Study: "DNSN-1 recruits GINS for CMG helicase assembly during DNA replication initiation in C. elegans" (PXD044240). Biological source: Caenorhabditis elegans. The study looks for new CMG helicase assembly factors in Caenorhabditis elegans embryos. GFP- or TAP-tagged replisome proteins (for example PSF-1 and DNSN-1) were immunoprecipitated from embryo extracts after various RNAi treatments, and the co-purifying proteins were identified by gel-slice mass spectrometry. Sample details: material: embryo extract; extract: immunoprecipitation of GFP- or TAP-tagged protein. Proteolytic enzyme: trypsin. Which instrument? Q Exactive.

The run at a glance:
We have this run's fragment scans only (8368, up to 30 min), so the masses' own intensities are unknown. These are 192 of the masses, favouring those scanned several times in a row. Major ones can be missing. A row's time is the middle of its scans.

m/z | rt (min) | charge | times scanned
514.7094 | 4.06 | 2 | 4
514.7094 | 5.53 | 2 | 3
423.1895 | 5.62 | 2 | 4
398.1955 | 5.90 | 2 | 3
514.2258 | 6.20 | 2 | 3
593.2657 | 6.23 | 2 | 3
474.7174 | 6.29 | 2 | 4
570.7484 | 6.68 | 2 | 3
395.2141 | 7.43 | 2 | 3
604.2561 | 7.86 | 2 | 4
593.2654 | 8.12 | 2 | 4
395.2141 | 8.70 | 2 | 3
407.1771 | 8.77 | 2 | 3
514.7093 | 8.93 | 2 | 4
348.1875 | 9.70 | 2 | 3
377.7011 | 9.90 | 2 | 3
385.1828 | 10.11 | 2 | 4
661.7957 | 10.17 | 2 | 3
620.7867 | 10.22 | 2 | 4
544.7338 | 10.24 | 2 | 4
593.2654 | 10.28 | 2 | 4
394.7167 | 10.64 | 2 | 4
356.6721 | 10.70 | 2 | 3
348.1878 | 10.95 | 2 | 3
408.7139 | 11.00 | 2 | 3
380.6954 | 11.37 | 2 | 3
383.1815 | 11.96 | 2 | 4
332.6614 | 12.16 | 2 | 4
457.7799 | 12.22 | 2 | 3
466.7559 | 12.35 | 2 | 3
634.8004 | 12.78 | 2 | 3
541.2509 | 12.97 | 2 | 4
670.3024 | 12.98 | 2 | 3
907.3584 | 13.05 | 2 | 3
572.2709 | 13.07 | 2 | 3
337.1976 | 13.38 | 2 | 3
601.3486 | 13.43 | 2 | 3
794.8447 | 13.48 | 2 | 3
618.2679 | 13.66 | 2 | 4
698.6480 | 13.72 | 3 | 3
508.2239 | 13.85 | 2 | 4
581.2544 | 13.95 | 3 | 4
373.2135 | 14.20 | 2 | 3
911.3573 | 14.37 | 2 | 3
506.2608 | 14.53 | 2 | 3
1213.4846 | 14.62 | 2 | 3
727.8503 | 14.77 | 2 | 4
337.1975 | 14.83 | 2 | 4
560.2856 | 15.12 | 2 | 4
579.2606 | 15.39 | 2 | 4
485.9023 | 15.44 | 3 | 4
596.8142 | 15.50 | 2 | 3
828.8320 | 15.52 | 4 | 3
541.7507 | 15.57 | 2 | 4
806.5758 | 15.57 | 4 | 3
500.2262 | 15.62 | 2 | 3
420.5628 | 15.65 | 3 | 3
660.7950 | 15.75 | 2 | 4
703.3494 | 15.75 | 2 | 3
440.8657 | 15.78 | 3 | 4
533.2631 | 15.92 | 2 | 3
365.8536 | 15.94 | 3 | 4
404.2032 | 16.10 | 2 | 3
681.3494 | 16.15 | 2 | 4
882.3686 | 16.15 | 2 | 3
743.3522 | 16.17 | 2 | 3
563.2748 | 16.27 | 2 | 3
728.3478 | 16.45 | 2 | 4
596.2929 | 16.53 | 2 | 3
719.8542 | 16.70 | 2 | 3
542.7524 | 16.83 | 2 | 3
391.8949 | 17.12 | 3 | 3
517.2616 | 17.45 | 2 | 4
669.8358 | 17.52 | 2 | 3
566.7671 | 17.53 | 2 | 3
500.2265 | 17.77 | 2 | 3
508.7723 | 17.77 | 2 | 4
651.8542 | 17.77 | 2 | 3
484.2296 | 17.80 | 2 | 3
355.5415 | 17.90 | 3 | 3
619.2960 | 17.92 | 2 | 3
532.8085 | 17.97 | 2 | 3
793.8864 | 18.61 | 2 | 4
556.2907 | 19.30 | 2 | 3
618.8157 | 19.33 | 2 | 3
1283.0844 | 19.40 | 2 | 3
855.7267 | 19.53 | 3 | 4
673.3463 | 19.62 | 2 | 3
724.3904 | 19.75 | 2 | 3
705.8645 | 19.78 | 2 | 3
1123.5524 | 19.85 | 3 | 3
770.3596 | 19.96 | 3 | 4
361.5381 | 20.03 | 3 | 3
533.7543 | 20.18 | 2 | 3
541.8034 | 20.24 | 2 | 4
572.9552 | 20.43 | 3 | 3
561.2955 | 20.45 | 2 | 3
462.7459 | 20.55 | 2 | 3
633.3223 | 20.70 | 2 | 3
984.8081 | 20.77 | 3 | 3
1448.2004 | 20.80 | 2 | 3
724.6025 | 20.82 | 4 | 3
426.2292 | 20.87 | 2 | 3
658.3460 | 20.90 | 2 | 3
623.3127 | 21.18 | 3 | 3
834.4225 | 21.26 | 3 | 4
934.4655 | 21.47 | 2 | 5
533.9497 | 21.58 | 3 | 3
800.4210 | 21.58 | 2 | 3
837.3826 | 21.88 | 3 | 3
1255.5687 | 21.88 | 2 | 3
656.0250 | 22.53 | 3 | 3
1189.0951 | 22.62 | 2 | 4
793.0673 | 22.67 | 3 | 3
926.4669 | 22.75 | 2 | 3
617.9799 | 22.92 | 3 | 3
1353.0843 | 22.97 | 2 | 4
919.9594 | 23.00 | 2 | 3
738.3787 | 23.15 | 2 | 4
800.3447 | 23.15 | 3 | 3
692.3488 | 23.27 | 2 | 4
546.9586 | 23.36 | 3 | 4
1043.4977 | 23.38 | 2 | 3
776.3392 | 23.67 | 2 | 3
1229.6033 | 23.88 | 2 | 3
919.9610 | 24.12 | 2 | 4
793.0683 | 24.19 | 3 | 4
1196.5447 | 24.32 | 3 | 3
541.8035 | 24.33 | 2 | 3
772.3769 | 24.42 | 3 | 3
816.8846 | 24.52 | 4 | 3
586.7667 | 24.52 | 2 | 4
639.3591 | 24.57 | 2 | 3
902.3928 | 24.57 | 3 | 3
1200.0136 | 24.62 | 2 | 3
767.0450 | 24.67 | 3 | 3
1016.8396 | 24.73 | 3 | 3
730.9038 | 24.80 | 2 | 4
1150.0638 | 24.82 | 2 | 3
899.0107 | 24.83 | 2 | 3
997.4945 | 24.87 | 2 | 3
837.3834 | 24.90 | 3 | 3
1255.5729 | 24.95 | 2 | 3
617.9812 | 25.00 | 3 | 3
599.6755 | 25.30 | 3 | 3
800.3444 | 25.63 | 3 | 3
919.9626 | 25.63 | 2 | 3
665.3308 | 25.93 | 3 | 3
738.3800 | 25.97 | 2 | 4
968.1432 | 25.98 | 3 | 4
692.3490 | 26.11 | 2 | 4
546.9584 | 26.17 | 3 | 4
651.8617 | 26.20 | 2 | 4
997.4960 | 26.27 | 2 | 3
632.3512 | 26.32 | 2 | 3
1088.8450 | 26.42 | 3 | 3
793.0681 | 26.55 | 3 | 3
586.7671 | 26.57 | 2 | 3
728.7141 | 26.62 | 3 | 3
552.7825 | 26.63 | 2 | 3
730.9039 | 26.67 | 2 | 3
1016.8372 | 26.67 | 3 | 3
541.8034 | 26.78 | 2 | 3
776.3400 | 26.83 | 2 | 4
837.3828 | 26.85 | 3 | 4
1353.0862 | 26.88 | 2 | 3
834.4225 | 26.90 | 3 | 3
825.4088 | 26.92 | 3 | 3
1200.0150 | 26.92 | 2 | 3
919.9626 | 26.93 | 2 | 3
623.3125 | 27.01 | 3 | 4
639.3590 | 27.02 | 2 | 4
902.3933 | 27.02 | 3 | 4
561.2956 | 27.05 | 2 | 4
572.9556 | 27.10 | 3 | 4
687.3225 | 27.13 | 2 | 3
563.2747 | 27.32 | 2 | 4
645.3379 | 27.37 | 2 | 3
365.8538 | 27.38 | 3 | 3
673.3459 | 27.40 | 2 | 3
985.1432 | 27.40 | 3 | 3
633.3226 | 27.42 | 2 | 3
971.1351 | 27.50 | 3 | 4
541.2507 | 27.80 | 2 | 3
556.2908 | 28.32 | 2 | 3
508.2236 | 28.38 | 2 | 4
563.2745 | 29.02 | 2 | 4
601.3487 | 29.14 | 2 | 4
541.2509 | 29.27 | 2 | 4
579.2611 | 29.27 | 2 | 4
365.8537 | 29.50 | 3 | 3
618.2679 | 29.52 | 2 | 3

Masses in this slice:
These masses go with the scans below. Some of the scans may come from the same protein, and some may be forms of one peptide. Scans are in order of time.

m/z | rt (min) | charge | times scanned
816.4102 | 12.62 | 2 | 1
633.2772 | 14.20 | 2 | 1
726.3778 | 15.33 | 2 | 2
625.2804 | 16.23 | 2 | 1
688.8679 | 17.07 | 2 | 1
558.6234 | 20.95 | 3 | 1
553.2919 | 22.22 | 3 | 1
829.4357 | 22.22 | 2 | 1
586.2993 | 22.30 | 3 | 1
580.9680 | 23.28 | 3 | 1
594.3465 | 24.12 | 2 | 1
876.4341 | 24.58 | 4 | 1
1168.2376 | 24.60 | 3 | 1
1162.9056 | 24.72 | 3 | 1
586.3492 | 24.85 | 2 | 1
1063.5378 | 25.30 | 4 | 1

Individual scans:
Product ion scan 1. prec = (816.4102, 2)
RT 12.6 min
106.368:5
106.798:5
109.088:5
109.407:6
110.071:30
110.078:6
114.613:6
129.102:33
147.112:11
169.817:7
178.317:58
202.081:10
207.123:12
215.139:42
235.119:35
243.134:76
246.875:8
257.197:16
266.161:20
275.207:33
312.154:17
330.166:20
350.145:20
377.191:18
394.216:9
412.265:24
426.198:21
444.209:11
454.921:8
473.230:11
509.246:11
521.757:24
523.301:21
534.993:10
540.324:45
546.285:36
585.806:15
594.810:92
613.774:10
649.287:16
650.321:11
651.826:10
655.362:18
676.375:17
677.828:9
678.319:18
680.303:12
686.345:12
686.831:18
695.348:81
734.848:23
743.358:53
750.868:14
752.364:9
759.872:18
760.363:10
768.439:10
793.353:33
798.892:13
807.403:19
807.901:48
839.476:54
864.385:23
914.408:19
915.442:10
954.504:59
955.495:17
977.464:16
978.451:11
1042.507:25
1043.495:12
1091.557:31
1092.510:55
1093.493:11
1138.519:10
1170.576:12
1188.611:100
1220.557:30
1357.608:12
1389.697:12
Fragment assignments: 147.11: y1 +K, 275.21: y2 +K, 412.27: y3 +H, 540.32: y4 +Q, 655.36: y5 +D, 768.44: y6 +I, 839.48: y7 +A, 954.50: y8 +D, 1091.56: y9 +H, 546.29: y9 2+, 1188.61: y10 +P, 594.81: y10 2+, 651.83: y11 2+ +N, 1389.70: y12 +S, 695.35: y12 2+, 759.87: y13 2+ +E, 243.13: b2 +IE, 330.17: b3 +S, 444.21: b4 +N, 678.32: b6 +PH, 793.35: b7 +D, 864.39: b8 +A, 977.46: b9 +I, 1092.51: b10 +D, 1220.56: b11 +Q, 1357.61: b12 +H, 743.36: b13 2+ +K, 129.10: y1-H2O, 257.20: y2-H2O, 523.30: y4-NH3, 585.81: y10-H2O 2+, 686.35: y12-H2O 2+, 686.83: y12-NH3 2+, 750.87: y13-H2O 2+, 312.15: b3-H2O, 426.20: b4-H2O, 734.85: b13-NH3 2+, 215.14: a2, 650.32: a6, 807.40: prec-H2O 2+, 807.90: prec-NH3 2+, 202.08: int SN, 207.12: int PH-CO, 235.12: int PH, 266.16: int HK, 350.15: int PHD, 509.25: int DQHK, 110.07: imm(H)
First choice: IESNPHDAIDQHKK
Match probability: 99%

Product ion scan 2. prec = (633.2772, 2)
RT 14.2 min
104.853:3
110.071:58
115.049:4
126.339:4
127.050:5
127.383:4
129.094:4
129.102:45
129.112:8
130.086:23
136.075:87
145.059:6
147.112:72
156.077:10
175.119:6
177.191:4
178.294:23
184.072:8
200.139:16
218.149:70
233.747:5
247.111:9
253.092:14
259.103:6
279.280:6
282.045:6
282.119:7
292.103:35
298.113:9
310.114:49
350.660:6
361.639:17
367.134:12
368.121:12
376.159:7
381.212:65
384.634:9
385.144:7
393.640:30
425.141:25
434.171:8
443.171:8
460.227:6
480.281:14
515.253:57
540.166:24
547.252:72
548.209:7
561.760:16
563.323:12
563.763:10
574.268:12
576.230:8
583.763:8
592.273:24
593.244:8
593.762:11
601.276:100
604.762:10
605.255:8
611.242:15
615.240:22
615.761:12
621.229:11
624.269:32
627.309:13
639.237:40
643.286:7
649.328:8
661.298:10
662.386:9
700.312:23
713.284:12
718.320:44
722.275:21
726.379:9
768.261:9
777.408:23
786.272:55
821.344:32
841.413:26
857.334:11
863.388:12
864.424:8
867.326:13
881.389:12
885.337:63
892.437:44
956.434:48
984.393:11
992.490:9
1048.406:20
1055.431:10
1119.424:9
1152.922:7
Fragment assignments: 147.11: y1 +K, 218.15: y2 +A, 381.21: y3 +Y, 480.28: y4 +V, 627.31: y5 +M[Oxidation], 726.38: y6 +V, 841.41: y7 +D, 956.43: y8 +D, 547.25: y9 2+ +H, 604.76: y10 2+ +D, 310.11: b3 +GDH, 425.14: b4 +D, 540.17: b5 +D, 639.24: b6 +V, 786.27: b7 +M[Oxidation], 393.64: b7 2+, 885.34: b8 +V, 443.17: b8 2+, 1048.41: b9 +Y, 1119.42: b10 +A, 129.10: y1-H2O, 130.09: y1-NH3, 200.14: y2-H2O, 662.39: y6-CH4SO, 777.41: y7-CH4SO, 892.44: y8-CH4SO, 515.25: y9-CH4SO 2+, 292.10: b3-H2O, 621.23: b6-H2O, 722.28: b7-CH4SO, 768.26: b7-H2O, 384.63: b7-H2O 2+, 821.34: b8-CH4SO, 867.33: b8-H2O, 434.17: b8-H2O 2+, 145.06: a2, 282.12: a3, 611.24: a6, 601.28: prec-CH4SO 2+, 624.27: prec-H2O 2+, 247.11: int VM[Oxidation], 253.09: int DH, 368.12: int DHD, 110.07: imm(H), 136.08: imm(Y)
First choice: GDHDDVM[Oxidation]VYAK
Match probability: 99%

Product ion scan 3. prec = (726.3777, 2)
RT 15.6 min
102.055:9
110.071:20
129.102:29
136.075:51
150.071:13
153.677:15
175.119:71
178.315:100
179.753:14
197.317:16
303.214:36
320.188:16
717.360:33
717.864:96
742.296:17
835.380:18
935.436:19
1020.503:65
Fragment assignments: nothing assigned
First choice: unidentified

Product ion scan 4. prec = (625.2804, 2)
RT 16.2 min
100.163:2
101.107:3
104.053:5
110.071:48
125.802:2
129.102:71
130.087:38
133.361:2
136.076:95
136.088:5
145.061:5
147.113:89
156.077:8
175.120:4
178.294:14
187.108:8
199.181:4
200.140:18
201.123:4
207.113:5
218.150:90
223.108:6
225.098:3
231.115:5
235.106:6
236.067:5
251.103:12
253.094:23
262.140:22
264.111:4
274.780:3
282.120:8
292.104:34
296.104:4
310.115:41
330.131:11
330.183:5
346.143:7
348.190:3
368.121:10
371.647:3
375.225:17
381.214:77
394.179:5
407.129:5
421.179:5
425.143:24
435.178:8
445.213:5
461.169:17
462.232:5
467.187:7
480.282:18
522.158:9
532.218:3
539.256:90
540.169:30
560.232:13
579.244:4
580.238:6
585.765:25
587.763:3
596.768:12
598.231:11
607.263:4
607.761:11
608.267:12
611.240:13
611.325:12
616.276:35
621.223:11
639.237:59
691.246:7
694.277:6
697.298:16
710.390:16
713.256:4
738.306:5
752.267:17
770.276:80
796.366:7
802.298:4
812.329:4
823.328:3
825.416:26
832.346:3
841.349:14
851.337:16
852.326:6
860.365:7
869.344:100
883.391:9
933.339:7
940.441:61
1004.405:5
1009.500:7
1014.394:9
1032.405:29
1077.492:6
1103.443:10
Compared with scan 2, the neutral mass is about 15.99 Da lighter. Shared peaks include that scan's b3, b4, b5, b6, y1, y2, y3 and y4. Moved by the same mass, divided by the ion's charge: that scan's b7 to 770.28, b8 to 869.34, b8 2+ to 435.18, b9 to 1032.41, b10 to 1103.44.
Fragment assignments: 147.11: y1 +K, 218.15: y2 +A, 381.21: y3 +Y, 480.28: y4 +V, 611.33: y5 +M, 710.39: y6 +V, 825.42: y7 +D, 940.44: y8 +D, 1077.49: y9 +H, 539.26: y9 2+, 596.77: y10 2+ +D, 310.12: b3 +GDH, 425.14: b4 +D, 540.17: b5 +D, 639.24: b6 +V, 770.28: b7 +M, 869.34: b8 +V, 435.18: b8 2+, 1032.41: b9 +Y, 1103.44: b10 +A, 129.10: y1-H2O, 130.09: y1-NH3, 200.14: y2-H2O, 201.12: y2-NH3, 587.76: y10-H2O 2+, 292.10: b3-H2O, 407.13: b4-H2O, 522.16: b5-H2O, 621.22: b6-H2O, 752.27: b7-H2O, 851.34: b8-H2O, 1014.39: b9-H2O, 145.06: a2, 282.12: a3, 611.24: a6, 841.35: a8, 616.28: prec-H2O 2+, 207.11: int YA-CO, 225.10: int DH-CO, 231.12: int VM, 235.11: int YA, 253.09: int DH, 330.13: int DDV, 330.18: int VMV, 346.14: int DVM, 368.12: int DHD, 394.18: int MVY, 445.21: int DVMV, 461.17: int DDVM, 467.19: int HDDV, 101.11: imm(K), 104.05: imm(M), 110.07: imm(H), 136.08: imm(Y)
First choice: GDHDDVMVYAK
Match probability: 99%

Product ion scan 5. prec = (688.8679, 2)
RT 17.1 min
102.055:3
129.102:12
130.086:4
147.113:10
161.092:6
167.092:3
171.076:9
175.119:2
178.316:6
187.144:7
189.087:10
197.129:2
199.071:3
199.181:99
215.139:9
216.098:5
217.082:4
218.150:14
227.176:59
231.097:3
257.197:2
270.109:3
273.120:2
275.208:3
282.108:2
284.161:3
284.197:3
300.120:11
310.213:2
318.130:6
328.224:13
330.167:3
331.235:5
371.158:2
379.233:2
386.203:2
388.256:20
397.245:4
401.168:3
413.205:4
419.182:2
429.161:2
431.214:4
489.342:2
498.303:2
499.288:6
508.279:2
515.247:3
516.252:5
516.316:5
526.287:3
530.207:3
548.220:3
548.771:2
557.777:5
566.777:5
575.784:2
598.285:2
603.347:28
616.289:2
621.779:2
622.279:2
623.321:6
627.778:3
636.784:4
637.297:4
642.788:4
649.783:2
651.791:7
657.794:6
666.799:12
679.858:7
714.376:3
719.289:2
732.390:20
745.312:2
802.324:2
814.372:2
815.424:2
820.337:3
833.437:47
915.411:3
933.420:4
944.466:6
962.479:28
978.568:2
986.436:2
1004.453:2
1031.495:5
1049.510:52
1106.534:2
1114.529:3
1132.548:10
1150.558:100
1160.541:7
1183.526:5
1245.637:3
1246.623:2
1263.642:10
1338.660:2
Fragment assignments: 147.11: y1 +K, 218.15: y2 +A, 331.24: y3 +L, 388.26: y4 +G, 516.32: y5 +Q, 603.35: y6 +S, 732.39: y7 +E, 833.44: y8 +T, 962.48: y9 +E, 1049.51: y10 +S, 1150.56: y11 +T, 575.78: y11 2+, 1263.64: y12 +L, 227.18: b2 +IL, 328.22: b3 +T, 129.10: y1-H2O, 130.09: y1-NH3, 499.29: y5-NH3, 714.38: y7-H2O, 815.42: y8-H2O, 944.47: y9-H2O, 1031.50: y10-H2O, 516.25: y10-H2O 2+, 1132.55: y11-H2O, 566.78: y11-H2O 2+, 1245.64: y12-H2O, 1246.62: y12-NH3, 623.32: y12-H2O 2+, 310.21: b3-H2O, 397.25: b4-H2O, 526.29: b5-H2O, 199.18: a2, 679.86: prec-H2O 2+, 161.09: int TS-CO, 171.08: int TS-H2O, 187.14: int LT-CO, 189.09: int TS, 197.13: int LT-H2O, 199.07: int SE-H2O, 215.14: int LT, 216.10: int SQ, 217.08: int SE, 231.10: int ET, 273.12: int SQG, 300.12: int TSE-H2O, 318.13: int TSE, 386.20: int SQGL, 431.21: int LTSE, 102.06: imm(E)
First choice: ILTSETESQGLAK
Match probability: 99%

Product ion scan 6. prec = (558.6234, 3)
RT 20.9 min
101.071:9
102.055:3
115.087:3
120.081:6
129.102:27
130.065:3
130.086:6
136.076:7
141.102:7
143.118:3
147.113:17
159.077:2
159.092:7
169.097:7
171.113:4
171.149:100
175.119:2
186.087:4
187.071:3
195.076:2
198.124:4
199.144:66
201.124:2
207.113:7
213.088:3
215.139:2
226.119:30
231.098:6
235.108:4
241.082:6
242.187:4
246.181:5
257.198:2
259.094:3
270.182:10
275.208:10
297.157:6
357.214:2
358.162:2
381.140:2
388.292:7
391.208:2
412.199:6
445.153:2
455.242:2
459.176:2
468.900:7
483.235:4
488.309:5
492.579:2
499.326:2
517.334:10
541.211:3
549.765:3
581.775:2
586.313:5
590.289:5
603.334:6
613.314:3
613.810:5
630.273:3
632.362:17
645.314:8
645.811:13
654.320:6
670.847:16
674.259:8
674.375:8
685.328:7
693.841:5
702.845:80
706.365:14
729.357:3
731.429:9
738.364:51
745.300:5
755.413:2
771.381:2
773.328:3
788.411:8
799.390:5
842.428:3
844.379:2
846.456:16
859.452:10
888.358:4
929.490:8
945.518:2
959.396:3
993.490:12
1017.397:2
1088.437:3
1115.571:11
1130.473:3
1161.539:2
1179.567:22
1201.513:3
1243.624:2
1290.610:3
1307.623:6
Fragment assignments: 147.11: y1 +K, 275.21: y2 +K, 388.29: y3 +L, 517.33: y4 +E, 632.36: y5 +D, 731.43: y6 +V, 846.46: y7 +D, 993.49: y8 +M[Oxidation], 1179.57: y9 +W, 590.29: y9 2+, 1307.62: y10 +Q, 654.32: y10 2+, 702.85: y11 2+ +P, 468.90: y11 3+, 738.36: y12 2+ +A, 492.58: y12 3+, 199.14: b2 +VV, 270.18: b3 +A, 129.10: y1-H2O, 130.09: y1-NH3, 257.20: y2-H2O, 499.33: y4-H2O, 357.21: y6-H2O 2+, 929.49: y8-CH4SO, 1115.57: y9-CH4SO, 581.78: y9-NH3 2+, 1290.61: y10-NH3, 645.31: y10-H2O 2+, 645.81: y10-NH3 2+, 670.85: y11-CH4SO 2+, 693.84: y11-H2O 2+, 706.37: y12-CH4SO 2+, 729.36: y12-H2O 2+, 171.15: a2, 242.19: a3, 141.10: int AP-CO, 143.12: int VA-CO, 169.10: int AP, 171.11: int VA, 198.12: int PQ-CO, 226.12: int PQ, 297.16: int APQ, 358.16: int DEL, 412.20: int PQW, 459.18: int DVDE, 483.24: int APQW, 674.26: int PQWM[Oxidation]D, 773.33: int PQWM[Oxidation]DV, 101.07: imm(Q), 102.06: imm(E), 159.09: imm(W)
First choice: VVAPQWM[Oxidation]DVDELKK
Match probability: 99%

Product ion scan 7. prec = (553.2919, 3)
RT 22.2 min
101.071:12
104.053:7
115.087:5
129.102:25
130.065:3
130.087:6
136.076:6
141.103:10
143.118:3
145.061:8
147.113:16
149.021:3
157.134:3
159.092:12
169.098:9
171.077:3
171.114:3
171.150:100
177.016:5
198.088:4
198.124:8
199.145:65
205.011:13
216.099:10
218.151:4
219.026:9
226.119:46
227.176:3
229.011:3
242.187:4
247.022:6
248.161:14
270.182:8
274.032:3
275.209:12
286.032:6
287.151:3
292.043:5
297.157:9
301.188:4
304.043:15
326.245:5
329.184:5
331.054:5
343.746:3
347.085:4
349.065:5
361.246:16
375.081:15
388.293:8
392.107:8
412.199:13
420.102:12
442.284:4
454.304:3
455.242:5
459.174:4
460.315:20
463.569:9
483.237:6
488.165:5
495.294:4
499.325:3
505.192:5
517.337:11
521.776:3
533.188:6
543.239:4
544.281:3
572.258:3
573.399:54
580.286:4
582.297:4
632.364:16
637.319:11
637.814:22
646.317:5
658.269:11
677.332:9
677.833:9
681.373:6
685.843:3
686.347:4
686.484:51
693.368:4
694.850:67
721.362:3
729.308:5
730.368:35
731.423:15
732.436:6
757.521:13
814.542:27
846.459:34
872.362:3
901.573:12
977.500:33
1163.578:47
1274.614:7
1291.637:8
Compared with scan 6, the neutral mass is about 15.99 Da lighter. Recurring here: that scan's b2, b3, y1, y2, y3, y4, y5 and y7. Moved by the same mass, divided by the ion's charge: that scan's y8 to 977.50, y9 to 1163.58, y9 2+ to 582.30, y10 to 1291.64, y10 2+ to 646.32.
Fragment assignments: 147.11: y1 +K, 275.21: y2 +K, 388.29: y3 +L, 517.34: y4 +E, 632.36: y5 +D, 846.46: y7 +DV, 977.50: y8 +M, 1163.58: y9 +W, 582.30: y9 2+, 1291.64: y10 +Q, 646.32: y10 2+, 694.85: y11 2+ +P, 463.57: y11 3+, 730.37: y12 2+ +A, 199.15: b2 +VV, 270.18: b3 +A, 495.29: b5 +PQ, 681.37: b6 +W, 129.10: y1-H2O, 130.09: y1-NH3, 499.33: y4-H2O, 1274.61: y10-NH3, 637.32: y10-H2O 2+, 637.81: y10-NH3 2+, 685.84: y11-H2O 2+, 721.36: y12-H2O 2+, 171.15: a2, 242.19: a3, 141.10: int AP-CO, 143.12: int VA-CO, 169.10: int AP, 171.11: int VA, 198.12: int PQ-CO, 226.12: int PQ, 297.16: int APQ, 412.20: int PQW, 459.17: int DVDE, 483.24: int APQW, 543.24: int PQWM, 658.27: int PQWMD, 101.07: imm(Q), 104.05: imm(M), 159.09: imm(W), 686.35: y11-H2O 2+ M+1
First choice: VVAPQWMDVDELKK
Match probability: 99%

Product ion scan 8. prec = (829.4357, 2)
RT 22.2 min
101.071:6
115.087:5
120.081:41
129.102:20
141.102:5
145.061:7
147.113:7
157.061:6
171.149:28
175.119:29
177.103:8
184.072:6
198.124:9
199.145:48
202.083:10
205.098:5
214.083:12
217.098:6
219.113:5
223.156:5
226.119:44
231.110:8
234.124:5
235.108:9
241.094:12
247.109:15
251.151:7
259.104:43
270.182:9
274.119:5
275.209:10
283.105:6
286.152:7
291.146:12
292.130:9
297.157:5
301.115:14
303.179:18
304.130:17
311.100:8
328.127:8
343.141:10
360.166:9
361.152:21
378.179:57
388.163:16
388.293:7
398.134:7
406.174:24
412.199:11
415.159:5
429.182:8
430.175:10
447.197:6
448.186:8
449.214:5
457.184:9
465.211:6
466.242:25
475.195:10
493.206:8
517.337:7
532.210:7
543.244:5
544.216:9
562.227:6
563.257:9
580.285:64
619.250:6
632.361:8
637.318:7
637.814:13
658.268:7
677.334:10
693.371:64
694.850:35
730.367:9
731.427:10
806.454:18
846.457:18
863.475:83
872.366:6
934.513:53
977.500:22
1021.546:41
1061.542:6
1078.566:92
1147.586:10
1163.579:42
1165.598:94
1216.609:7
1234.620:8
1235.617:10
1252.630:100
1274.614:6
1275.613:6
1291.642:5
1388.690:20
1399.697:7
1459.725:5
Same neutral mass as scan 7, at another charge and at about the same time. Recurring here: scan 7's y4, y5, y7, y8, y9, y10, y11 2+ and y12 2+.
Fragment assignments: 147.11: y1 +K, 275.21: y2 +K, 388.29: y3 +L, 517.34: y4 +E, 632.36: y5 +D, 731.43: y6 +V, 846.46: y7 +D, 977.50: y8 +M, 1163.58: y9 +W, 1291.64: y10 +Q, 1388.69: y11 +P, 694.85: y11 2+, 1459.73: y12 +A, 730.37: y12 2+, 199.15: b2 +VV, 270.18: b3 +A, 129.10: y1-H2O, 1274.61: y10-NH3, 637.32: y10-H2O 2+, 637.81: y10-NH3 2+, 171.15: a2, 101.07: imm(Q), 1275.61: y10-NH3 M+1
First choice: VVAPQWMDVDELKK
Match probability: 99%

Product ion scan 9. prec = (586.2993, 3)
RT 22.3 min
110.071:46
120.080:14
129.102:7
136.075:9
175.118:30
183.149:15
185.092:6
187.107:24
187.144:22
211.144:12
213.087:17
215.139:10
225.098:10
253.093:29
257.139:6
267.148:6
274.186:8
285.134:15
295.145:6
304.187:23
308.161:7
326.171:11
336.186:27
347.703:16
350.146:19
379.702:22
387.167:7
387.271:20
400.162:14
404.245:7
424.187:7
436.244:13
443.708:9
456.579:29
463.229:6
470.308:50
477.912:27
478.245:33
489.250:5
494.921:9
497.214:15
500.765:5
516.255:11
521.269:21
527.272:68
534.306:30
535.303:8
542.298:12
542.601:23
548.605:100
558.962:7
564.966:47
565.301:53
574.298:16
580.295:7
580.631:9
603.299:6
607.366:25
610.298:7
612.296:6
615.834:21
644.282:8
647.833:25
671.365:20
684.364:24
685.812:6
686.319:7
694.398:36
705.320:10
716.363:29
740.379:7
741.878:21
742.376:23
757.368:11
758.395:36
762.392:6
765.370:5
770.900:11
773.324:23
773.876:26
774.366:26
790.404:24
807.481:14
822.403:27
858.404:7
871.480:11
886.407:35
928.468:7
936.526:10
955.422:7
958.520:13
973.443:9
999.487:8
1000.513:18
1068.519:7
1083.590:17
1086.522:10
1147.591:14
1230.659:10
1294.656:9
Fragment assignments: 175.12: y1 +R, 274.19: y2 +V, 387.27: y3 +L, 534.31: y4 +M[Oxidation], 671.37: y5 +H, 336.19: y5 2+, 758.40: y6 +S, 379.70: y6 2+, 871.48: y7 +I, 436.24: y7 2+, 500.77: y8 2+ +E, 1147.59: y9 +F, 574.30: y9 2+, 1294.66: y10 +F, 647.83: y10 2+, 716.36: y11 2+ +H, 477.91: y11 3+, 773.88: y12 2+ +D, 516.26: y12 3+, 822.40: y13 2+ +P, 548.61: y13 3+, 211.14: b2 +LP, 326.17: b3 +D, 463.23: b4 +H, 610.30: b5 +F, 757.37: b6 +F, 886.41: b7 +E, 443.71: b7 2+, 999.49: b8 +I, 1086.52: b9 +S, 612.30: b10 2+ +H, 685.81: b11 2+ +M[Oxidation], 470.31: y4-CH4SO, 607.37: y5-CH4SO, 304.19: y5-CH4SO 2+, 694.40: y6-CH4SO, 347.70: y6-CH4SO 2+, 807.48: y7-CH4SO, 404.25: y7-CH4SO 2+, 936.53: y8-CH4SO, 1083.59: y9-CH4SO, 542.30: y9-CH4SO 2+, 1230.66: y10-CH4SO, 615.83: y10-CH4SO 2+, 684.36: y11-CH4SO 2+, 741.88: y12-CH4SO 2+, 765.37: y12-NH3 2+, 790.40: y13-CH4SO 2+, 308.16: b3-H2O, 1068.52: b9-H2O, 183.15: a2, 564.97: prec-CH4SO 3+, 580.30: prec-H2O 3+, 350.15: int PDH, 400.16: int DHF, 424.19: int FFE, 497.21: int PDHF, 644.28: int PDHFF, 773.32: int PDHFFE, 110.07: imm(H), 120.08: imm(F), 478.25: y11 3+ M+1, 565.30: prec-CH4SO 3+ M+1, 580.63: prec-H2O 3+ M+1, 686.32: b11 2+ M+1, 742.38: y12-CH4SO 2+ M+1
First choice: LPDHFFEISHM[Oxidation]LVR
Match probability: 99%

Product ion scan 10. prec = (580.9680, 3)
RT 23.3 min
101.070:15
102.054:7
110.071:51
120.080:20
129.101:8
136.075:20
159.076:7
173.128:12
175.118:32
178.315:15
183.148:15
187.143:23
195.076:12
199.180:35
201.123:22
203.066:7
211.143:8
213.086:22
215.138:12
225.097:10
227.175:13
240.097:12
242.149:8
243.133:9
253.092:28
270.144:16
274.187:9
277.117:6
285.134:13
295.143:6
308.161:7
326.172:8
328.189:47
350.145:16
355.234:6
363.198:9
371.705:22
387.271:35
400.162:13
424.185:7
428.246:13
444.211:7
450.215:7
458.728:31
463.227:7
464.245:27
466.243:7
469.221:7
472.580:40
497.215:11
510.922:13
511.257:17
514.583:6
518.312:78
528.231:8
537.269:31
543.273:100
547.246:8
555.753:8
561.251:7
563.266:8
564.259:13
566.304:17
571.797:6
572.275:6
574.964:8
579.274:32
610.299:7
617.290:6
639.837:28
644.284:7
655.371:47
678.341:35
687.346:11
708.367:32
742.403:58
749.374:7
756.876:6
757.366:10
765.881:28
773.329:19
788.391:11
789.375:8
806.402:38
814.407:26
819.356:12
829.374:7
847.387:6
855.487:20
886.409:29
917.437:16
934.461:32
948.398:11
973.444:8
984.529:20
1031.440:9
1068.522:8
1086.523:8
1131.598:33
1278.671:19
Against scan 9, the neutral mass is about 15.99 Da lighter. The peaks in common include scan 9's b4, b5, b6, b7, b9, y1, y2 and y3. Moved by the same mass, divided by the ion's charge: scan 9's y4 to 518.31, y5 to 655.37, y5 2+ to 328.19, y6 to 742.40, y6 2+ to 371.71.
Fragment assignments: 175.12: y1 +R, 274.19: y2 +V, 387.27: y3 +L, 518.31: y4 +M, 655.37: y5 +H, 328.19: y5 2+, 742.40: y6 +S, 371.71: y6 2+, 855.49: y7 +I, 428.25: y7 2+, 984.53: y8 +E, 1131.60: y9 +F, 566.30: y9 2+, 1278.67: y10 +F, 639.84: y10 2+, 708.37: y11 2+ +H, 472.58: y11 3+, 765.88: y12 2+ +D, 510.92: y12 3+, 814.41: y13 2+ +P, 543.27: y13 3+, 211.14: b2 +LP, 326.17: b3 +D, 463.23: b4 +H, 610.30: b5 +F, 757.37: b6 +F, 886.41: b7 +E, 1086.52: b9 +IS, 756.88: y12-H2O 2+, 308.16: b3-H2O, 1068.52: b9-H2O, 183.15: a2, 574.96: prec-H2O 3+, 173.13: int IS-CO, 201.12: int IS, 213.09: int PD, 215.14: int EI-CO, 225.10: int SH, 243.13: int EI, 253.09: int DH, 277.12: int FE, 285.13: int HF, 295.14: int FF, 350.15: int PDH, 400.16: int DHF, 424.19: int FFE, 469.22: int ISHM, 497.22: int PDHF, 537.27: int FFEI, 644.28: int PDHFF, 773.33: int PDHFFE, 102.05: imm(E), 110.07: imm(H), 120.08: imm(F), 511.26: y12 3+ M+1
First choice: LPDHFFEISHMLVR
Match probability: 99%

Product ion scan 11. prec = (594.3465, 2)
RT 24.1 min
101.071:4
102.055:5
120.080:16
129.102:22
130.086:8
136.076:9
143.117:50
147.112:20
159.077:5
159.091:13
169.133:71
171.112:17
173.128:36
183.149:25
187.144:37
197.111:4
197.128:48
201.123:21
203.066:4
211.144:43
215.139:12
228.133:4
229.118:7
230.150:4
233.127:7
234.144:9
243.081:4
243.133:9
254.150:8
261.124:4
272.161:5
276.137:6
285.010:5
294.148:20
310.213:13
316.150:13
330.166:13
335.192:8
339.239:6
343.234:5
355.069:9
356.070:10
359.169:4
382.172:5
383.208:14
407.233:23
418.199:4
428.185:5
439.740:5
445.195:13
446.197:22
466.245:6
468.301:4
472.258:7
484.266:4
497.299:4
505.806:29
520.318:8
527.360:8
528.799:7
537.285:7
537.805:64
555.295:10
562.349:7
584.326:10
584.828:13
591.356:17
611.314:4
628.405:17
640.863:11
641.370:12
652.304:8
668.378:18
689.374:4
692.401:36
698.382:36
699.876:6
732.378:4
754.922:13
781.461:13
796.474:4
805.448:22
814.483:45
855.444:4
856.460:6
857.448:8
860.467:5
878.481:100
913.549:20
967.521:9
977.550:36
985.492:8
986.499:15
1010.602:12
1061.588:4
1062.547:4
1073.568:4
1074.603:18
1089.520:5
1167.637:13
Fragment assignments: 147.11: y1 +K, 294.15: y2 +M[Oxidation], 407.23: y3 +L, 520.32: y4 +I, 591.36: y5 +A, 692.40: y6 +T, 878.48: y7 +W, 439.74: y7 2+, 977.55: y8 +V, 1074.60: y9 +P, 537.81: y9 2+, 211.14: b2 +IP, 310.21: b3 +V, 668.38: b6 +WTA, 781.46: b7 +I, 129.10: y1-H2O, 130.09: y1-NH3, 230.15: y2-CH4SO, 276.14: y2-H2O, 343.23: y3-CH4SO, 628.41: y6-CH4SO, 814.48: y7-CH4SO, 860.47: y7-H2O, 913.55: y8-CH4SO, 1010.60: y9-CH4SO, 505.81: y9-CH4SO 2+, 528.80: y9-H2O 2+, 183.15: a2, 562.35: prec-CH4SO 2+, 359.17: int WTA, 383.21: int PVW, 472.26: int WTAI, 555.30: int PVWTA, 159.09: imm(W)
First choice: IPVWTAILM[Oxidation]K
Match probability: 99%

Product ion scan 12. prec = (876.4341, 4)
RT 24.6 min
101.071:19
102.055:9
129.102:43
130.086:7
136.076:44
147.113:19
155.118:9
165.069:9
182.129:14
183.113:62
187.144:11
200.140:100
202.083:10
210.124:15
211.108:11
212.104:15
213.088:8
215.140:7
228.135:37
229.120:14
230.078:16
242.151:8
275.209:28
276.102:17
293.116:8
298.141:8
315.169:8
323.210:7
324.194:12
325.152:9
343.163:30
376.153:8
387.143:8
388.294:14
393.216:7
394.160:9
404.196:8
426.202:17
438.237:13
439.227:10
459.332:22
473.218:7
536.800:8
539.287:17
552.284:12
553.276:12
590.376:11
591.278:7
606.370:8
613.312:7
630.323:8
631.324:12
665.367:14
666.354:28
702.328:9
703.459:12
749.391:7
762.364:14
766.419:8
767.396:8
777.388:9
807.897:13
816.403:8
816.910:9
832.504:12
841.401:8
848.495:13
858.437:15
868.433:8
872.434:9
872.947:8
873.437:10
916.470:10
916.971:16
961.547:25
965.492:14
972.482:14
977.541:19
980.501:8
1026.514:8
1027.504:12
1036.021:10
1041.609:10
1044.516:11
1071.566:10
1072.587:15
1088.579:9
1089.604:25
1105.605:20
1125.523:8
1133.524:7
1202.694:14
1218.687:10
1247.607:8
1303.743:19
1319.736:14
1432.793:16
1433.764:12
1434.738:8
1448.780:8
Fragment assignments: 147.11: y1 +K, 275.21: y2 +K, 388.29: y3 +L, 459.33: y4 +A, 590.38: y5 +M, 703.46: y6 +L, 832.50: y7 +E, 961.55: y8 +E, 1089.60: y9 +Q, 1202.69: y10 +L, 1303.74: y11 +T, 1432.79: y12 +E, 228.14: b2 +QV, 816.91: b14 2+, 129.10: y1-H2O, 130.09: y1-NH3, 1072.59: y9-NH3, 536.80: y9-NH3 2+, 210.12: b2-H2O, 211.11: b2-NH3, 323.21: b3-H2O, 324.19: b3-NH3, 438.24: b4-H2O, 439.23: b4-NH3, 552.28: b5-H2O, 665.37: b6-H2O, 666.35: b6-NH3, 766.42: b7-H2O, 767.40: b7-NH3, 807.90: b14-H2O 2+, 101.07: a1, 200.14: a2, 187.14: int LT-CO, 202.08: int DN-CO, 215.14: int LT, 229.12: int LD, 230.08: int DN, 242.15: int LQ, 276.10: int M[Oxidation]Q, 293.12: int YE, 343.16: int LDN, 102.06: imm(E), 136.08: imm(Y)
First choice: QVLDNLTM[Oxidation]EKSDLEM[Oxidation]QYETLQEELMALKK
Match probability: 45%
Alternative assignments: QVLDNLTMEKSDLEM[Oxidation]QYETLQEELM[Oxidation]ALKK - 40%; other - 15%

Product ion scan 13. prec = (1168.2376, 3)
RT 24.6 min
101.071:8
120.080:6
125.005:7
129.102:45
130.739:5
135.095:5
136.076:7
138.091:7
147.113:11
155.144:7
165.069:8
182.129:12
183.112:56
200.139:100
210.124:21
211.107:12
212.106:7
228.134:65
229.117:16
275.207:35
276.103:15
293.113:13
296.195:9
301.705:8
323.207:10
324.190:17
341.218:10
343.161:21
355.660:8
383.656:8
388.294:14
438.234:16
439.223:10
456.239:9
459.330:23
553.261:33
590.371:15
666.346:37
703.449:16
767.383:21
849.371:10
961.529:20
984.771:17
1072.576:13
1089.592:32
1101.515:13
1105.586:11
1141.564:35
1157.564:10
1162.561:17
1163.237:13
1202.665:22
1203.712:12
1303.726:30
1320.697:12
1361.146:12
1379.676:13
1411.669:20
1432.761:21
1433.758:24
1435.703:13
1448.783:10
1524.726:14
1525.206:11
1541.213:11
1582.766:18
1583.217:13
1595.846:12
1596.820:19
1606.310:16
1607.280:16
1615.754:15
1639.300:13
Fragment assignments: 147.11: y1 +K, 275.21: y2 +K, 388.29: y3 +L, 459.33: y4 +A, 590.37: y5 +M, 703.45: y6 +L, 961.53: y8 +EE, 1089.59: y9 +Q, 1202.67: y10 +L, 1303.73: y11 +T, 1432.76: y12 +E, 1595.85: y13 +Y, 228.13: b2 +QV, 341.22: b3 +L, 456.24: b4 +D, 129.10: y1-H2O, 1072.58: y9-NH3, 210.12: b2-H2O, 211.11: b2-NH3, 323.21: b3-H2O, 324.19: b3-NH3, 438.23: b4-H2O, 439.22: b4-NH3, 553.26: b5-NH3, 666.35: b6-NH3, 767.38: b7-NH3, 1615.75: b14-NH3, 101.07: a1, 200.14: a2, 1162.56: prec-NH3 3+, 229.12: int LD, 276.10: int M[Oxidation]Q, 293.11: int YE, 343.16: int LDN, 136.08: imm(Y), 1433.76: y12 M+1
First choice: QVLDNLTM[Oxidation]EKSDLEM[Oxidation]QYETLQEELMALKK
Match probability: 99%

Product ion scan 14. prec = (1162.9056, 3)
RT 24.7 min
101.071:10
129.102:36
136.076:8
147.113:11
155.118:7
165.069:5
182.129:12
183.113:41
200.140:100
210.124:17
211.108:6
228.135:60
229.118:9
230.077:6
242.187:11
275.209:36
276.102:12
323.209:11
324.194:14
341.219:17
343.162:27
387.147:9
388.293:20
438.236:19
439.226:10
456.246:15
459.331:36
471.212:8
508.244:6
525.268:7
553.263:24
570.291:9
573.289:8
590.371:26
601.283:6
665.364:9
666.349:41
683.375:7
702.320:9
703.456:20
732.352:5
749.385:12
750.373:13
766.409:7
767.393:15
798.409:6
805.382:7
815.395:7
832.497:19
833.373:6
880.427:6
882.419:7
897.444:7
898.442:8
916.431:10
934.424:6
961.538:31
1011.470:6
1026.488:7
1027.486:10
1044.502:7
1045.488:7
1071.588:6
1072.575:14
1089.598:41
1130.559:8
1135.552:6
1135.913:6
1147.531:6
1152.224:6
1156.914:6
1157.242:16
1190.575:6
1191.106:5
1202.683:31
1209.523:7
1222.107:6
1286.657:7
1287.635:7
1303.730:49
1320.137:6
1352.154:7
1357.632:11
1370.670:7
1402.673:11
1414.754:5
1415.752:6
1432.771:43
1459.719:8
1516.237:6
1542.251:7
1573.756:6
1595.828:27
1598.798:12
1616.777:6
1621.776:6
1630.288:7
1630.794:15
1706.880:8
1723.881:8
Relative to scan 13, this peptide measures about 16.00 Da lighter. The peaks in common include that scan's y5, y6, y8, y9, y10, y11, y12 and y13.
Fragment assignments: 147.11: y1 +K, 275.21: y2 +K, 388.29: y3 +L, 459.33: y4 +A, 590.37: y5 +M, 703.46: y6 +L, 832.50: y7 +E, 961.54: y8 +E, 1089.60: y9 +Q, 1202.68: y10 +L, 1303.73: y11 +T, 1432.77: y12 +E, 1595.83: y13 +Y, 1723.88: y14 +Q, 1222.11: y20 2+, 1352.15: y22 2+ +ME, 1402.67: y23 2+ +T, 1516.24: y25 2+ +NL, 1573.76: y26 2+ +D, 1630.29: y27 2+ +L, 228.14: b2 +QV, 341.22: b3 +L, 456.25: b4 +D, 570.29: b5 +N, 683.38: b6 +L, 1044.50: b9 +TME, 1616.78: b14, 882.42: b15 2+ +M[Oxidation], 129.10: y1-H2O, 1071.59: y9-H2O, 1072.58: y9-NH3, 1414.75: y12-H2O, 1415.75: y12-NH3, 1706.88: y14-NH3, 1370.67: y23-CH4SO 2+, 1621.78: y27-NH3 2+, 210.12: b2-H2O, 211.11: b2-NH3, 323.21: b3-H2O, 324.19: b3-NH3, 438.24: b4-H2O, 553.26: b5-NH3, 665.36: b6-H2O, 666.35: b6-NH3, 766.41: b7-H2O, 767.39: b7-NH3, 897.44: b8-H2O, 898.44: b8-NH3, 1026.49: b9-H2O, 1027.49: b9-NH3, 1357.63: b12-NH3, 101.07: a1, 200.14: a2, 1156.91: prec-H2O 3+, 1157.24: prec-NH3 3+, 229.12: int LD, 230.08: int DN, 242.19: int LK, 276.10: int M[Oxidation]Q, 343.16: int LDN, 136.08: imm(Y), 1630.79: y27 2+ M+1
First choice: QVLDNLTMEKSDLEM[Oxidation]QYETLQEELMALKK
Match probability: 99%

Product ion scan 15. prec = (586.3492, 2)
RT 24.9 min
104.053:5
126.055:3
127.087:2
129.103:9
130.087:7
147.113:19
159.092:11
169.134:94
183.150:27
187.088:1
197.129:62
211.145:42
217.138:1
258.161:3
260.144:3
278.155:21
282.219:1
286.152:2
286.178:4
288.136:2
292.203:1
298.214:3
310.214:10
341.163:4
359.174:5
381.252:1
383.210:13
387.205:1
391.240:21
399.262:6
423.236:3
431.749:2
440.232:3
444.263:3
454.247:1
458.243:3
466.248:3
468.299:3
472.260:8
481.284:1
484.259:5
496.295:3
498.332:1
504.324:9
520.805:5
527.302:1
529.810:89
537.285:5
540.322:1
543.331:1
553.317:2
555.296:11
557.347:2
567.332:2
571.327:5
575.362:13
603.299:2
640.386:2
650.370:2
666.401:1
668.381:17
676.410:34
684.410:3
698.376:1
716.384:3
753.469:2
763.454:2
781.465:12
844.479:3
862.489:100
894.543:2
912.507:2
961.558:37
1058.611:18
Against scan 11, the neutral mass is about 15.99 Da lighter. Recurring here: that scan's b2, b3, b6, b7 and y1. Moved by the same mass: scan 11's y2 to 278.16, y3 to 391.24, y4 to 504.32, y5 to 575.36, y6 to 676.41.
Fragment assignments: 147.11: y1 +K, 278.16: y2 +M, 391.24: y3 +L, 504.32: y4 +I, 575.36: y5 +A, 676.41: y6 +T, 862.49: y7 +W, 431.75: y7 2+, 961.56: y8 +V, 481.28: y8 2+, 1058.61: y9 +P, 529.81: y9 2+, 211.15: b2 +IP, 310.21: b3 +V, 496.30: b4 +W, 668.38: b6 +TA, 781.47: b7 +I, 894.54: b8 +L, 129.10: y1-H2O, 130.09: y1-NH3, 260.14: y2-H2O, 844.48: y7-H2O, 423.24: y7-NH3 2+, 520.81: y9-H2O 2+, 292.20: b3-H2O, 650.37: b6-H2O, 763.45: b7-H2O, 183.15: a2, 282.22: a3, 468.30: a4, 640.39: a6, 753.47: a7, 169.13: int PV-CO, 197.13: int PV, 286.18: int TAI, 288.14: int WT, 298.21: int AIL, 341.16: int WTA-H2O, 359.17: int WTA, 383.21: int PVW, 387.21: int VWT, 399.26: int TAIL, 458.24: int VWTA, 472.26: int WTAI, 484.26: int PVWT, 555.30: int PVWTA, 104.05: imm(M), 159.09: imm(W)
First choice: IPVWTAILMK
Match probability: 99%

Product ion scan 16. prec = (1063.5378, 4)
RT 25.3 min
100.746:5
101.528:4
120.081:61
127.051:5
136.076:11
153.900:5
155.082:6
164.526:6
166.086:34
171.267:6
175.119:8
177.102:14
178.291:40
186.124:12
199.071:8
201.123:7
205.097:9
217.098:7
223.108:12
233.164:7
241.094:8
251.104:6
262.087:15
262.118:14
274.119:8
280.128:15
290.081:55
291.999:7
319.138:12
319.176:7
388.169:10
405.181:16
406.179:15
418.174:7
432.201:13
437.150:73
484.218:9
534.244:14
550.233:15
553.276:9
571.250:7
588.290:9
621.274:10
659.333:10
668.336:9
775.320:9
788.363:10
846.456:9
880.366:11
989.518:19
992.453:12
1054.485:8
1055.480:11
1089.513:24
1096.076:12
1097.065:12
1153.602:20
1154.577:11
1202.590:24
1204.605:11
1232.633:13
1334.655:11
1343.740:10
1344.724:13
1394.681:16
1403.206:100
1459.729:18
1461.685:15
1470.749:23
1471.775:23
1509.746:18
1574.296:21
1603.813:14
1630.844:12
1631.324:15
Fragment assignments: 175.12: y1 +R, 432.20: y3 +PC[Carbamidomethyl], 588.29: y5 +GV, 659.33: y6 +A, 788.36: y7 +E, 1089.51: y10 +GPF, 1202.59: y11 +I, 1461.69: y14 +SGD, 1096.08: y20 2+, 1153.60: y21 2+ +D, 1403.21: y26 2+, 1459.73: y27 2+ +I, 290.08: b2 +C[Carbamidomethyl]E, 437.15: b3 +F, 550.23: b4 +I, 621.27: b5 +A, 992.45: b9, 1630.84: b15, 1394.68: y26-NH3 2+, 775.32: b7-NH3, 262.09: a2, 155.08: int GP, 201.12: int SL, 484.22: int DDRP, 120.08: imm(F)
First choice: C[Carbamidomethyl]EFIAGNSLIEVIPSISDDRPIHLISGDIGPFEAGVPC[Carbamidomethyl]R
Match probability: 90%

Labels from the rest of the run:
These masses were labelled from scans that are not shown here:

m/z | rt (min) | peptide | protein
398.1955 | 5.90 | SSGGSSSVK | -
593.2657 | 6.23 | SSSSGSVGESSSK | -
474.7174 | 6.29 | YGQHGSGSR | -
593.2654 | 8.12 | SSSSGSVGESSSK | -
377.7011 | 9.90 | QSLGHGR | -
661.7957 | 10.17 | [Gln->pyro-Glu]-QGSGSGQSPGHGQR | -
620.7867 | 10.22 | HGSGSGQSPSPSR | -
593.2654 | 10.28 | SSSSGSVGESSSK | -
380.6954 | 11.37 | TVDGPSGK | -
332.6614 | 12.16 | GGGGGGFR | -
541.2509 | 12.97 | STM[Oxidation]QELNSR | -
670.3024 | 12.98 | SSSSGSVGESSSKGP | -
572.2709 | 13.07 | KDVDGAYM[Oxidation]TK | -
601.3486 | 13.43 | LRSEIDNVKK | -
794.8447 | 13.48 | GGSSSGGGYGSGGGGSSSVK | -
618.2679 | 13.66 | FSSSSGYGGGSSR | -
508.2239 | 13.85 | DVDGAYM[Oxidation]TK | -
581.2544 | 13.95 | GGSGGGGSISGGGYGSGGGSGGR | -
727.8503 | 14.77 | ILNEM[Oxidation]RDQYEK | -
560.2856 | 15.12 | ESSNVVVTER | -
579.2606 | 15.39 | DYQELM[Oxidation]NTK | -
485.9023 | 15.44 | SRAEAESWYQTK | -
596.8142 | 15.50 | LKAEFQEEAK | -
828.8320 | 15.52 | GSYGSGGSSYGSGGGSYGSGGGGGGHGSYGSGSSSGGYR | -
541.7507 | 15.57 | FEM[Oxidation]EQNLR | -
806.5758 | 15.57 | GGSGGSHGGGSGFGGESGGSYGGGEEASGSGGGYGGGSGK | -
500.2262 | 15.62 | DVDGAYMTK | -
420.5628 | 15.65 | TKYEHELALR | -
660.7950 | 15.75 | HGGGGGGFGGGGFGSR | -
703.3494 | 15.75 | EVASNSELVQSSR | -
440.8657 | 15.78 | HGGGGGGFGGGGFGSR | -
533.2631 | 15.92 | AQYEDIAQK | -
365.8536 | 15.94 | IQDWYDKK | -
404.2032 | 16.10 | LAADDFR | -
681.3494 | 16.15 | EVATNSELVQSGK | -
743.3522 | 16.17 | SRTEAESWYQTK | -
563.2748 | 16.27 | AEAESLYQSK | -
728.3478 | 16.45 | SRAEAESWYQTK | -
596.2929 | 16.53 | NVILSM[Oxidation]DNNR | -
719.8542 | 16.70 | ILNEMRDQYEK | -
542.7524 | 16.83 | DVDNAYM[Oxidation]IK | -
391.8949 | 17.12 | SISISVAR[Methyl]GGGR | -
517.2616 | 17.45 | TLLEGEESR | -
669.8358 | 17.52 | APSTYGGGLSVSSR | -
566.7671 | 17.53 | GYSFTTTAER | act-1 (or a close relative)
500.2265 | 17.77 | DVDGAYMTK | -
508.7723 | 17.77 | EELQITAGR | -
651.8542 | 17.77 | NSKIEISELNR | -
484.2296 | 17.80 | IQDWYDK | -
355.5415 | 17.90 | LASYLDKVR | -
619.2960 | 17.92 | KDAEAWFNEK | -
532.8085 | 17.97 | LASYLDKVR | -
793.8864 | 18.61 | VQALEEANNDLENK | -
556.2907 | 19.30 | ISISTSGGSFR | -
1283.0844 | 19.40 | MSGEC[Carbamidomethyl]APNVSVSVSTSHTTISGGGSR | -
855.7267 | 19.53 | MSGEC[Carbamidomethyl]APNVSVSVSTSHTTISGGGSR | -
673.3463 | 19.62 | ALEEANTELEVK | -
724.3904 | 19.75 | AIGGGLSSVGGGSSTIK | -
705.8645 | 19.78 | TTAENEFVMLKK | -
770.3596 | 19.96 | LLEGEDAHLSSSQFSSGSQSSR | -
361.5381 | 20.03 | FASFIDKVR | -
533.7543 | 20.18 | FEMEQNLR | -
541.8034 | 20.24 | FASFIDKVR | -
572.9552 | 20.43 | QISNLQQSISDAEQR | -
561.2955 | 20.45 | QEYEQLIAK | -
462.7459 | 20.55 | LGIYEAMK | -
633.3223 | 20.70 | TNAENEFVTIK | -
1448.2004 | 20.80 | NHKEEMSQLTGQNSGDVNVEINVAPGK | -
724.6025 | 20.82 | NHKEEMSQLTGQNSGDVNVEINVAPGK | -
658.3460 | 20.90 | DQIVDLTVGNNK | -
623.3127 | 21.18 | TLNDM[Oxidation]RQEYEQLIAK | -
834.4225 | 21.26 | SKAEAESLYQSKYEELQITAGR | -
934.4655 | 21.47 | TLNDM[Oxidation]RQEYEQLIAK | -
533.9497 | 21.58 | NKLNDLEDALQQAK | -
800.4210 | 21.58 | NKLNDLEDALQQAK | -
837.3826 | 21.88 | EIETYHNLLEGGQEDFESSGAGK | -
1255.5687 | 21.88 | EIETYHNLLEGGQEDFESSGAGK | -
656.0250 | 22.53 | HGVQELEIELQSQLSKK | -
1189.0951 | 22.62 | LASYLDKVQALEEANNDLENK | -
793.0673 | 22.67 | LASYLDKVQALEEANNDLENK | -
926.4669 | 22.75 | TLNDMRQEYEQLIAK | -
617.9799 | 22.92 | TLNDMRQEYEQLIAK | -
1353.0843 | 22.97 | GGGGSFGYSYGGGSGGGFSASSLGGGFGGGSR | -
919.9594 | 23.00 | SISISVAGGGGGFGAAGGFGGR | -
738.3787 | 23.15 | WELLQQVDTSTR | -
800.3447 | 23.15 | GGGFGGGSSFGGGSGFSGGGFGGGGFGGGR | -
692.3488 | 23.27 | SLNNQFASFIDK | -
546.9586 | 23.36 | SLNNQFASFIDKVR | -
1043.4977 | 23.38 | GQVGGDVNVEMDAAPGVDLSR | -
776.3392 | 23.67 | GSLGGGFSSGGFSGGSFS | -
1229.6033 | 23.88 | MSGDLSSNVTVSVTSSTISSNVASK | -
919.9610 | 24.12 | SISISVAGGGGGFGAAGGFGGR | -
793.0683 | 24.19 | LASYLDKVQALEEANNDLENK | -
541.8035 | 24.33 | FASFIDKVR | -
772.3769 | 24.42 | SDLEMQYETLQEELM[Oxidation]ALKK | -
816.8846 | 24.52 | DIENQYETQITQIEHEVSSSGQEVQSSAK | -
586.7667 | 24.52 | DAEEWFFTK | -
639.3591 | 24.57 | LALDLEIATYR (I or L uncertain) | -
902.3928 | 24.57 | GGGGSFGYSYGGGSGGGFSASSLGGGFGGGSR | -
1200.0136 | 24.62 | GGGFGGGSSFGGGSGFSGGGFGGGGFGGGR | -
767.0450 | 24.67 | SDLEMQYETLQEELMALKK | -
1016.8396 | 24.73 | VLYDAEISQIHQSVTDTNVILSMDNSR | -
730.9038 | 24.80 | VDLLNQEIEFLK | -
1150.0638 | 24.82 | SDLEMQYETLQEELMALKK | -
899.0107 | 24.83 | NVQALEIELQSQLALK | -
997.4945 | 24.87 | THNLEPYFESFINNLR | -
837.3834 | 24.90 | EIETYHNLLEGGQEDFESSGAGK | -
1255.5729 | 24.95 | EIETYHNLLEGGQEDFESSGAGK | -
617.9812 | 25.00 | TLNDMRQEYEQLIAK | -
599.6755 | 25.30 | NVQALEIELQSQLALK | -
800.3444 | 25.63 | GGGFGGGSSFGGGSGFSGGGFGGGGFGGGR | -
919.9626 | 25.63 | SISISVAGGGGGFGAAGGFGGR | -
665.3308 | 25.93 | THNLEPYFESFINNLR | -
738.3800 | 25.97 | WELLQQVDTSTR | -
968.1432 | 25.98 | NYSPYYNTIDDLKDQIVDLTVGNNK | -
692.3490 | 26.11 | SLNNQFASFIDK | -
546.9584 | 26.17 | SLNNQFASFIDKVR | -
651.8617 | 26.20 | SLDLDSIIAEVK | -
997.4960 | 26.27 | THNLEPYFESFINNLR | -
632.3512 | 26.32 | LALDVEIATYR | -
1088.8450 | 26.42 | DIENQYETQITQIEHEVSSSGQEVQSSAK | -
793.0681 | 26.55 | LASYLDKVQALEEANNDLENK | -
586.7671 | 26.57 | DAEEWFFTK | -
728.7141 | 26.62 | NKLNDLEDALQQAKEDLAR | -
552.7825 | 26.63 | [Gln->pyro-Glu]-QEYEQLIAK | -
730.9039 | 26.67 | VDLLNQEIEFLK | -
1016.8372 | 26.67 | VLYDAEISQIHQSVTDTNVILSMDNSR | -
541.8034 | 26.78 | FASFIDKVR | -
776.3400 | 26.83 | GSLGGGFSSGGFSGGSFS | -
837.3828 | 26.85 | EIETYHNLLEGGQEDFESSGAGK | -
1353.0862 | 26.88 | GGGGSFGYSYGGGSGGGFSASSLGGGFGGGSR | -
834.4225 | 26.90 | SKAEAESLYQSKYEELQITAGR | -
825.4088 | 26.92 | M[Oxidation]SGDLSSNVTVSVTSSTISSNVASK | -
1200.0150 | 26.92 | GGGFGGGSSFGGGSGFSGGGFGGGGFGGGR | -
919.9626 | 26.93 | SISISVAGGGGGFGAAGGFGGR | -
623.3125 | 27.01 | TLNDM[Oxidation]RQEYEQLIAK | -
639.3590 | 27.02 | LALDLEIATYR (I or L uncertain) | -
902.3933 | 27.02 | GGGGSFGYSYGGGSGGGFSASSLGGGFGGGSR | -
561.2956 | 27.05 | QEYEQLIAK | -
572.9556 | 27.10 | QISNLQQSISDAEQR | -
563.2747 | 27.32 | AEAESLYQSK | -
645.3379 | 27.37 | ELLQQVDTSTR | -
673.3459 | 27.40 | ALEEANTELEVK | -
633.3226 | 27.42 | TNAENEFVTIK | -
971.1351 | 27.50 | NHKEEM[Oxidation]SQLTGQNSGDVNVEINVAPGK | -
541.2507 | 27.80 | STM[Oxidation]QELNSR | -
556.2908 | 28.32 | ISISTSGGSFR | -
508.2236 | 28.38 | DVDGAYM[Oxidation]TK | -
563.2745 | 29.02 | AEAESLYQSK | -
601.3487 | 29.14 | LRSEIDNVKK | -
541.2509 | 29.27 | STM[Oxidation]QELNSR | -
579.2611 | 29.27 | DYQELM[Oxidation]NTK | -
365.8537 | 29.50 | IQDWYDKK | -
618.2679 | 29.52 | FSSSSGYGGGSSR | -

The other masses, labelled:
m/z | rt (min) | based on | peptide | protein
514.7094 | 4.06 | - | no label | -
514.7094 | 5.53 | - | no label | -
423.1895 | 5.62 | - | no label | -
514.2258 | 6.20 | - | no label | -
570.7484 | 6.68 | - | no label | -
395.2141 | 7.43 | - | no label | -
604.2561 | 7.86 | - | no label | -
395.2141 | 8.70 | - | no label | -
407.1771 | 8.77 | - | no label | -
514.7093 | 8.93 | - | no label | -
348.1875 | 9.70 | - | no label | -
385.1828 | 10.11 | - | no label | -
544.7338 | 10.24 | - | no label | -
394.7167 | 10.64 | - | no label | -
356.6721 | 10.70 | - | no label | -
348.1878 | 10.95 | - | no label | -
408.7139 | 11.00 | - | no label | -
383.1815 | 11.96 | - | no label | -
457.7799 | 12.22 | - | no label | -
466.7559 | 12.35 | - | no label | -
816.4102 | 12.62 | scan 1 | IESNPHDAIDQHKK | sld-5
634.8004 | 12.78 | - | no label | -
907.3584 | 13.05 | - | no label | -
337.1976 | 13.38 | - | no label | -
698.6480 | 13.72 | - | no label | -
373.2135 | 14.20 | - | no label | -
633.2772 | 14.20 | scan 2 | GDHDDVM[Oxidation]VYAK | sld-5
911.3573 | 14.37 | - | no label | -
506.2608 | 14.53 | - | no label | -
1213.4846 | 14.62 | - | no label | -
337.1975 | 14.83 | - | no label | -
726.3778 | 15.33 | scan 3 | no label | -
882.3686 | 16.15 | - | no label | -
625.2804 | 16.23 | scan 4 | GDHDDVMVYAK | sld-5
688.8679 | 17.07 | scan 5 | ILTSETESQGLAK | psf-2
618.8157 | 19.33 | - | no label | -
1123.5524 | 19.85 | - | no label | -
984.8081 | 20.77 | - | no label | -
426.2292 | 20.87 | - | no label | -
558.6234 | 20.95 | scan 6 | VVAPQWM[Oxidation]DVDELKK | psf-2
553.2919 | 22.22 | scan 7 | VVAPQWMDVDELKK | psf-2
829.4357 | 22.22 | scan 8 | VVAPQWMDVDELKK | psf-2
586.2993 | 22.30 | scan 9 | LPDHFFEISHM[Oxidation]LVR | psf-2
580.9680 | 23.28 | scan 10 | LPDHFFEISHMLVR | psf-2
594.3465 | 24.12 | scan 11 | IPVWTAILM[Oxidation]K | psf-2
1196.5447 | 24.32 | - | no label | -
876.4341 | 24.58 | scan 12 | QVLDNLTM[Oxidation]EKSDLEM[Oxidation]QYETLQEELMALKK (site uncertain) | -
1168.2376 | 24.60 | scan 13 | QVLDNLTM[Oxidation]EKSDLEM[Oxidation]QYETLQEELMALKK | -
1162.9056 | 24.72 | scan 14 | QVLDNLTMEKSDLEM[Oxidation]QYETLQEELMALKK | -
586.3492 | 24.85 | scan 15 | IPVWTAILMK | psf-2
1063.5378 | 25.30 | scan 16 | C[Carbamidomethyl]EFIAGNSLIEVIPSISDDRPIHLISGDIGPFEAGVPC[Carbamidomethyl]R | psf-2
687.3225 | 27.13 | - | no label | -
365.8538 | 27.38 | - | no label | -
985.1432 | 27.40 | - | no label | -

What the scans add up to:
- Scans 1, 2 and 4: 2 peptides of DNA replication complex GINS protein SLD5 (sld-5, Q9U2W9). These scans cover residues 102-115 and 164-174 of its 224 residues.
- Scans 5, 6, 7, 8, 9, 10, 11, 15 and 16: 5 peptides of Probable DNA replication complex GINS protein PSF2 (psf-2, O62193). These scans cover residues 6-54 and 61-101 of its 180 residues.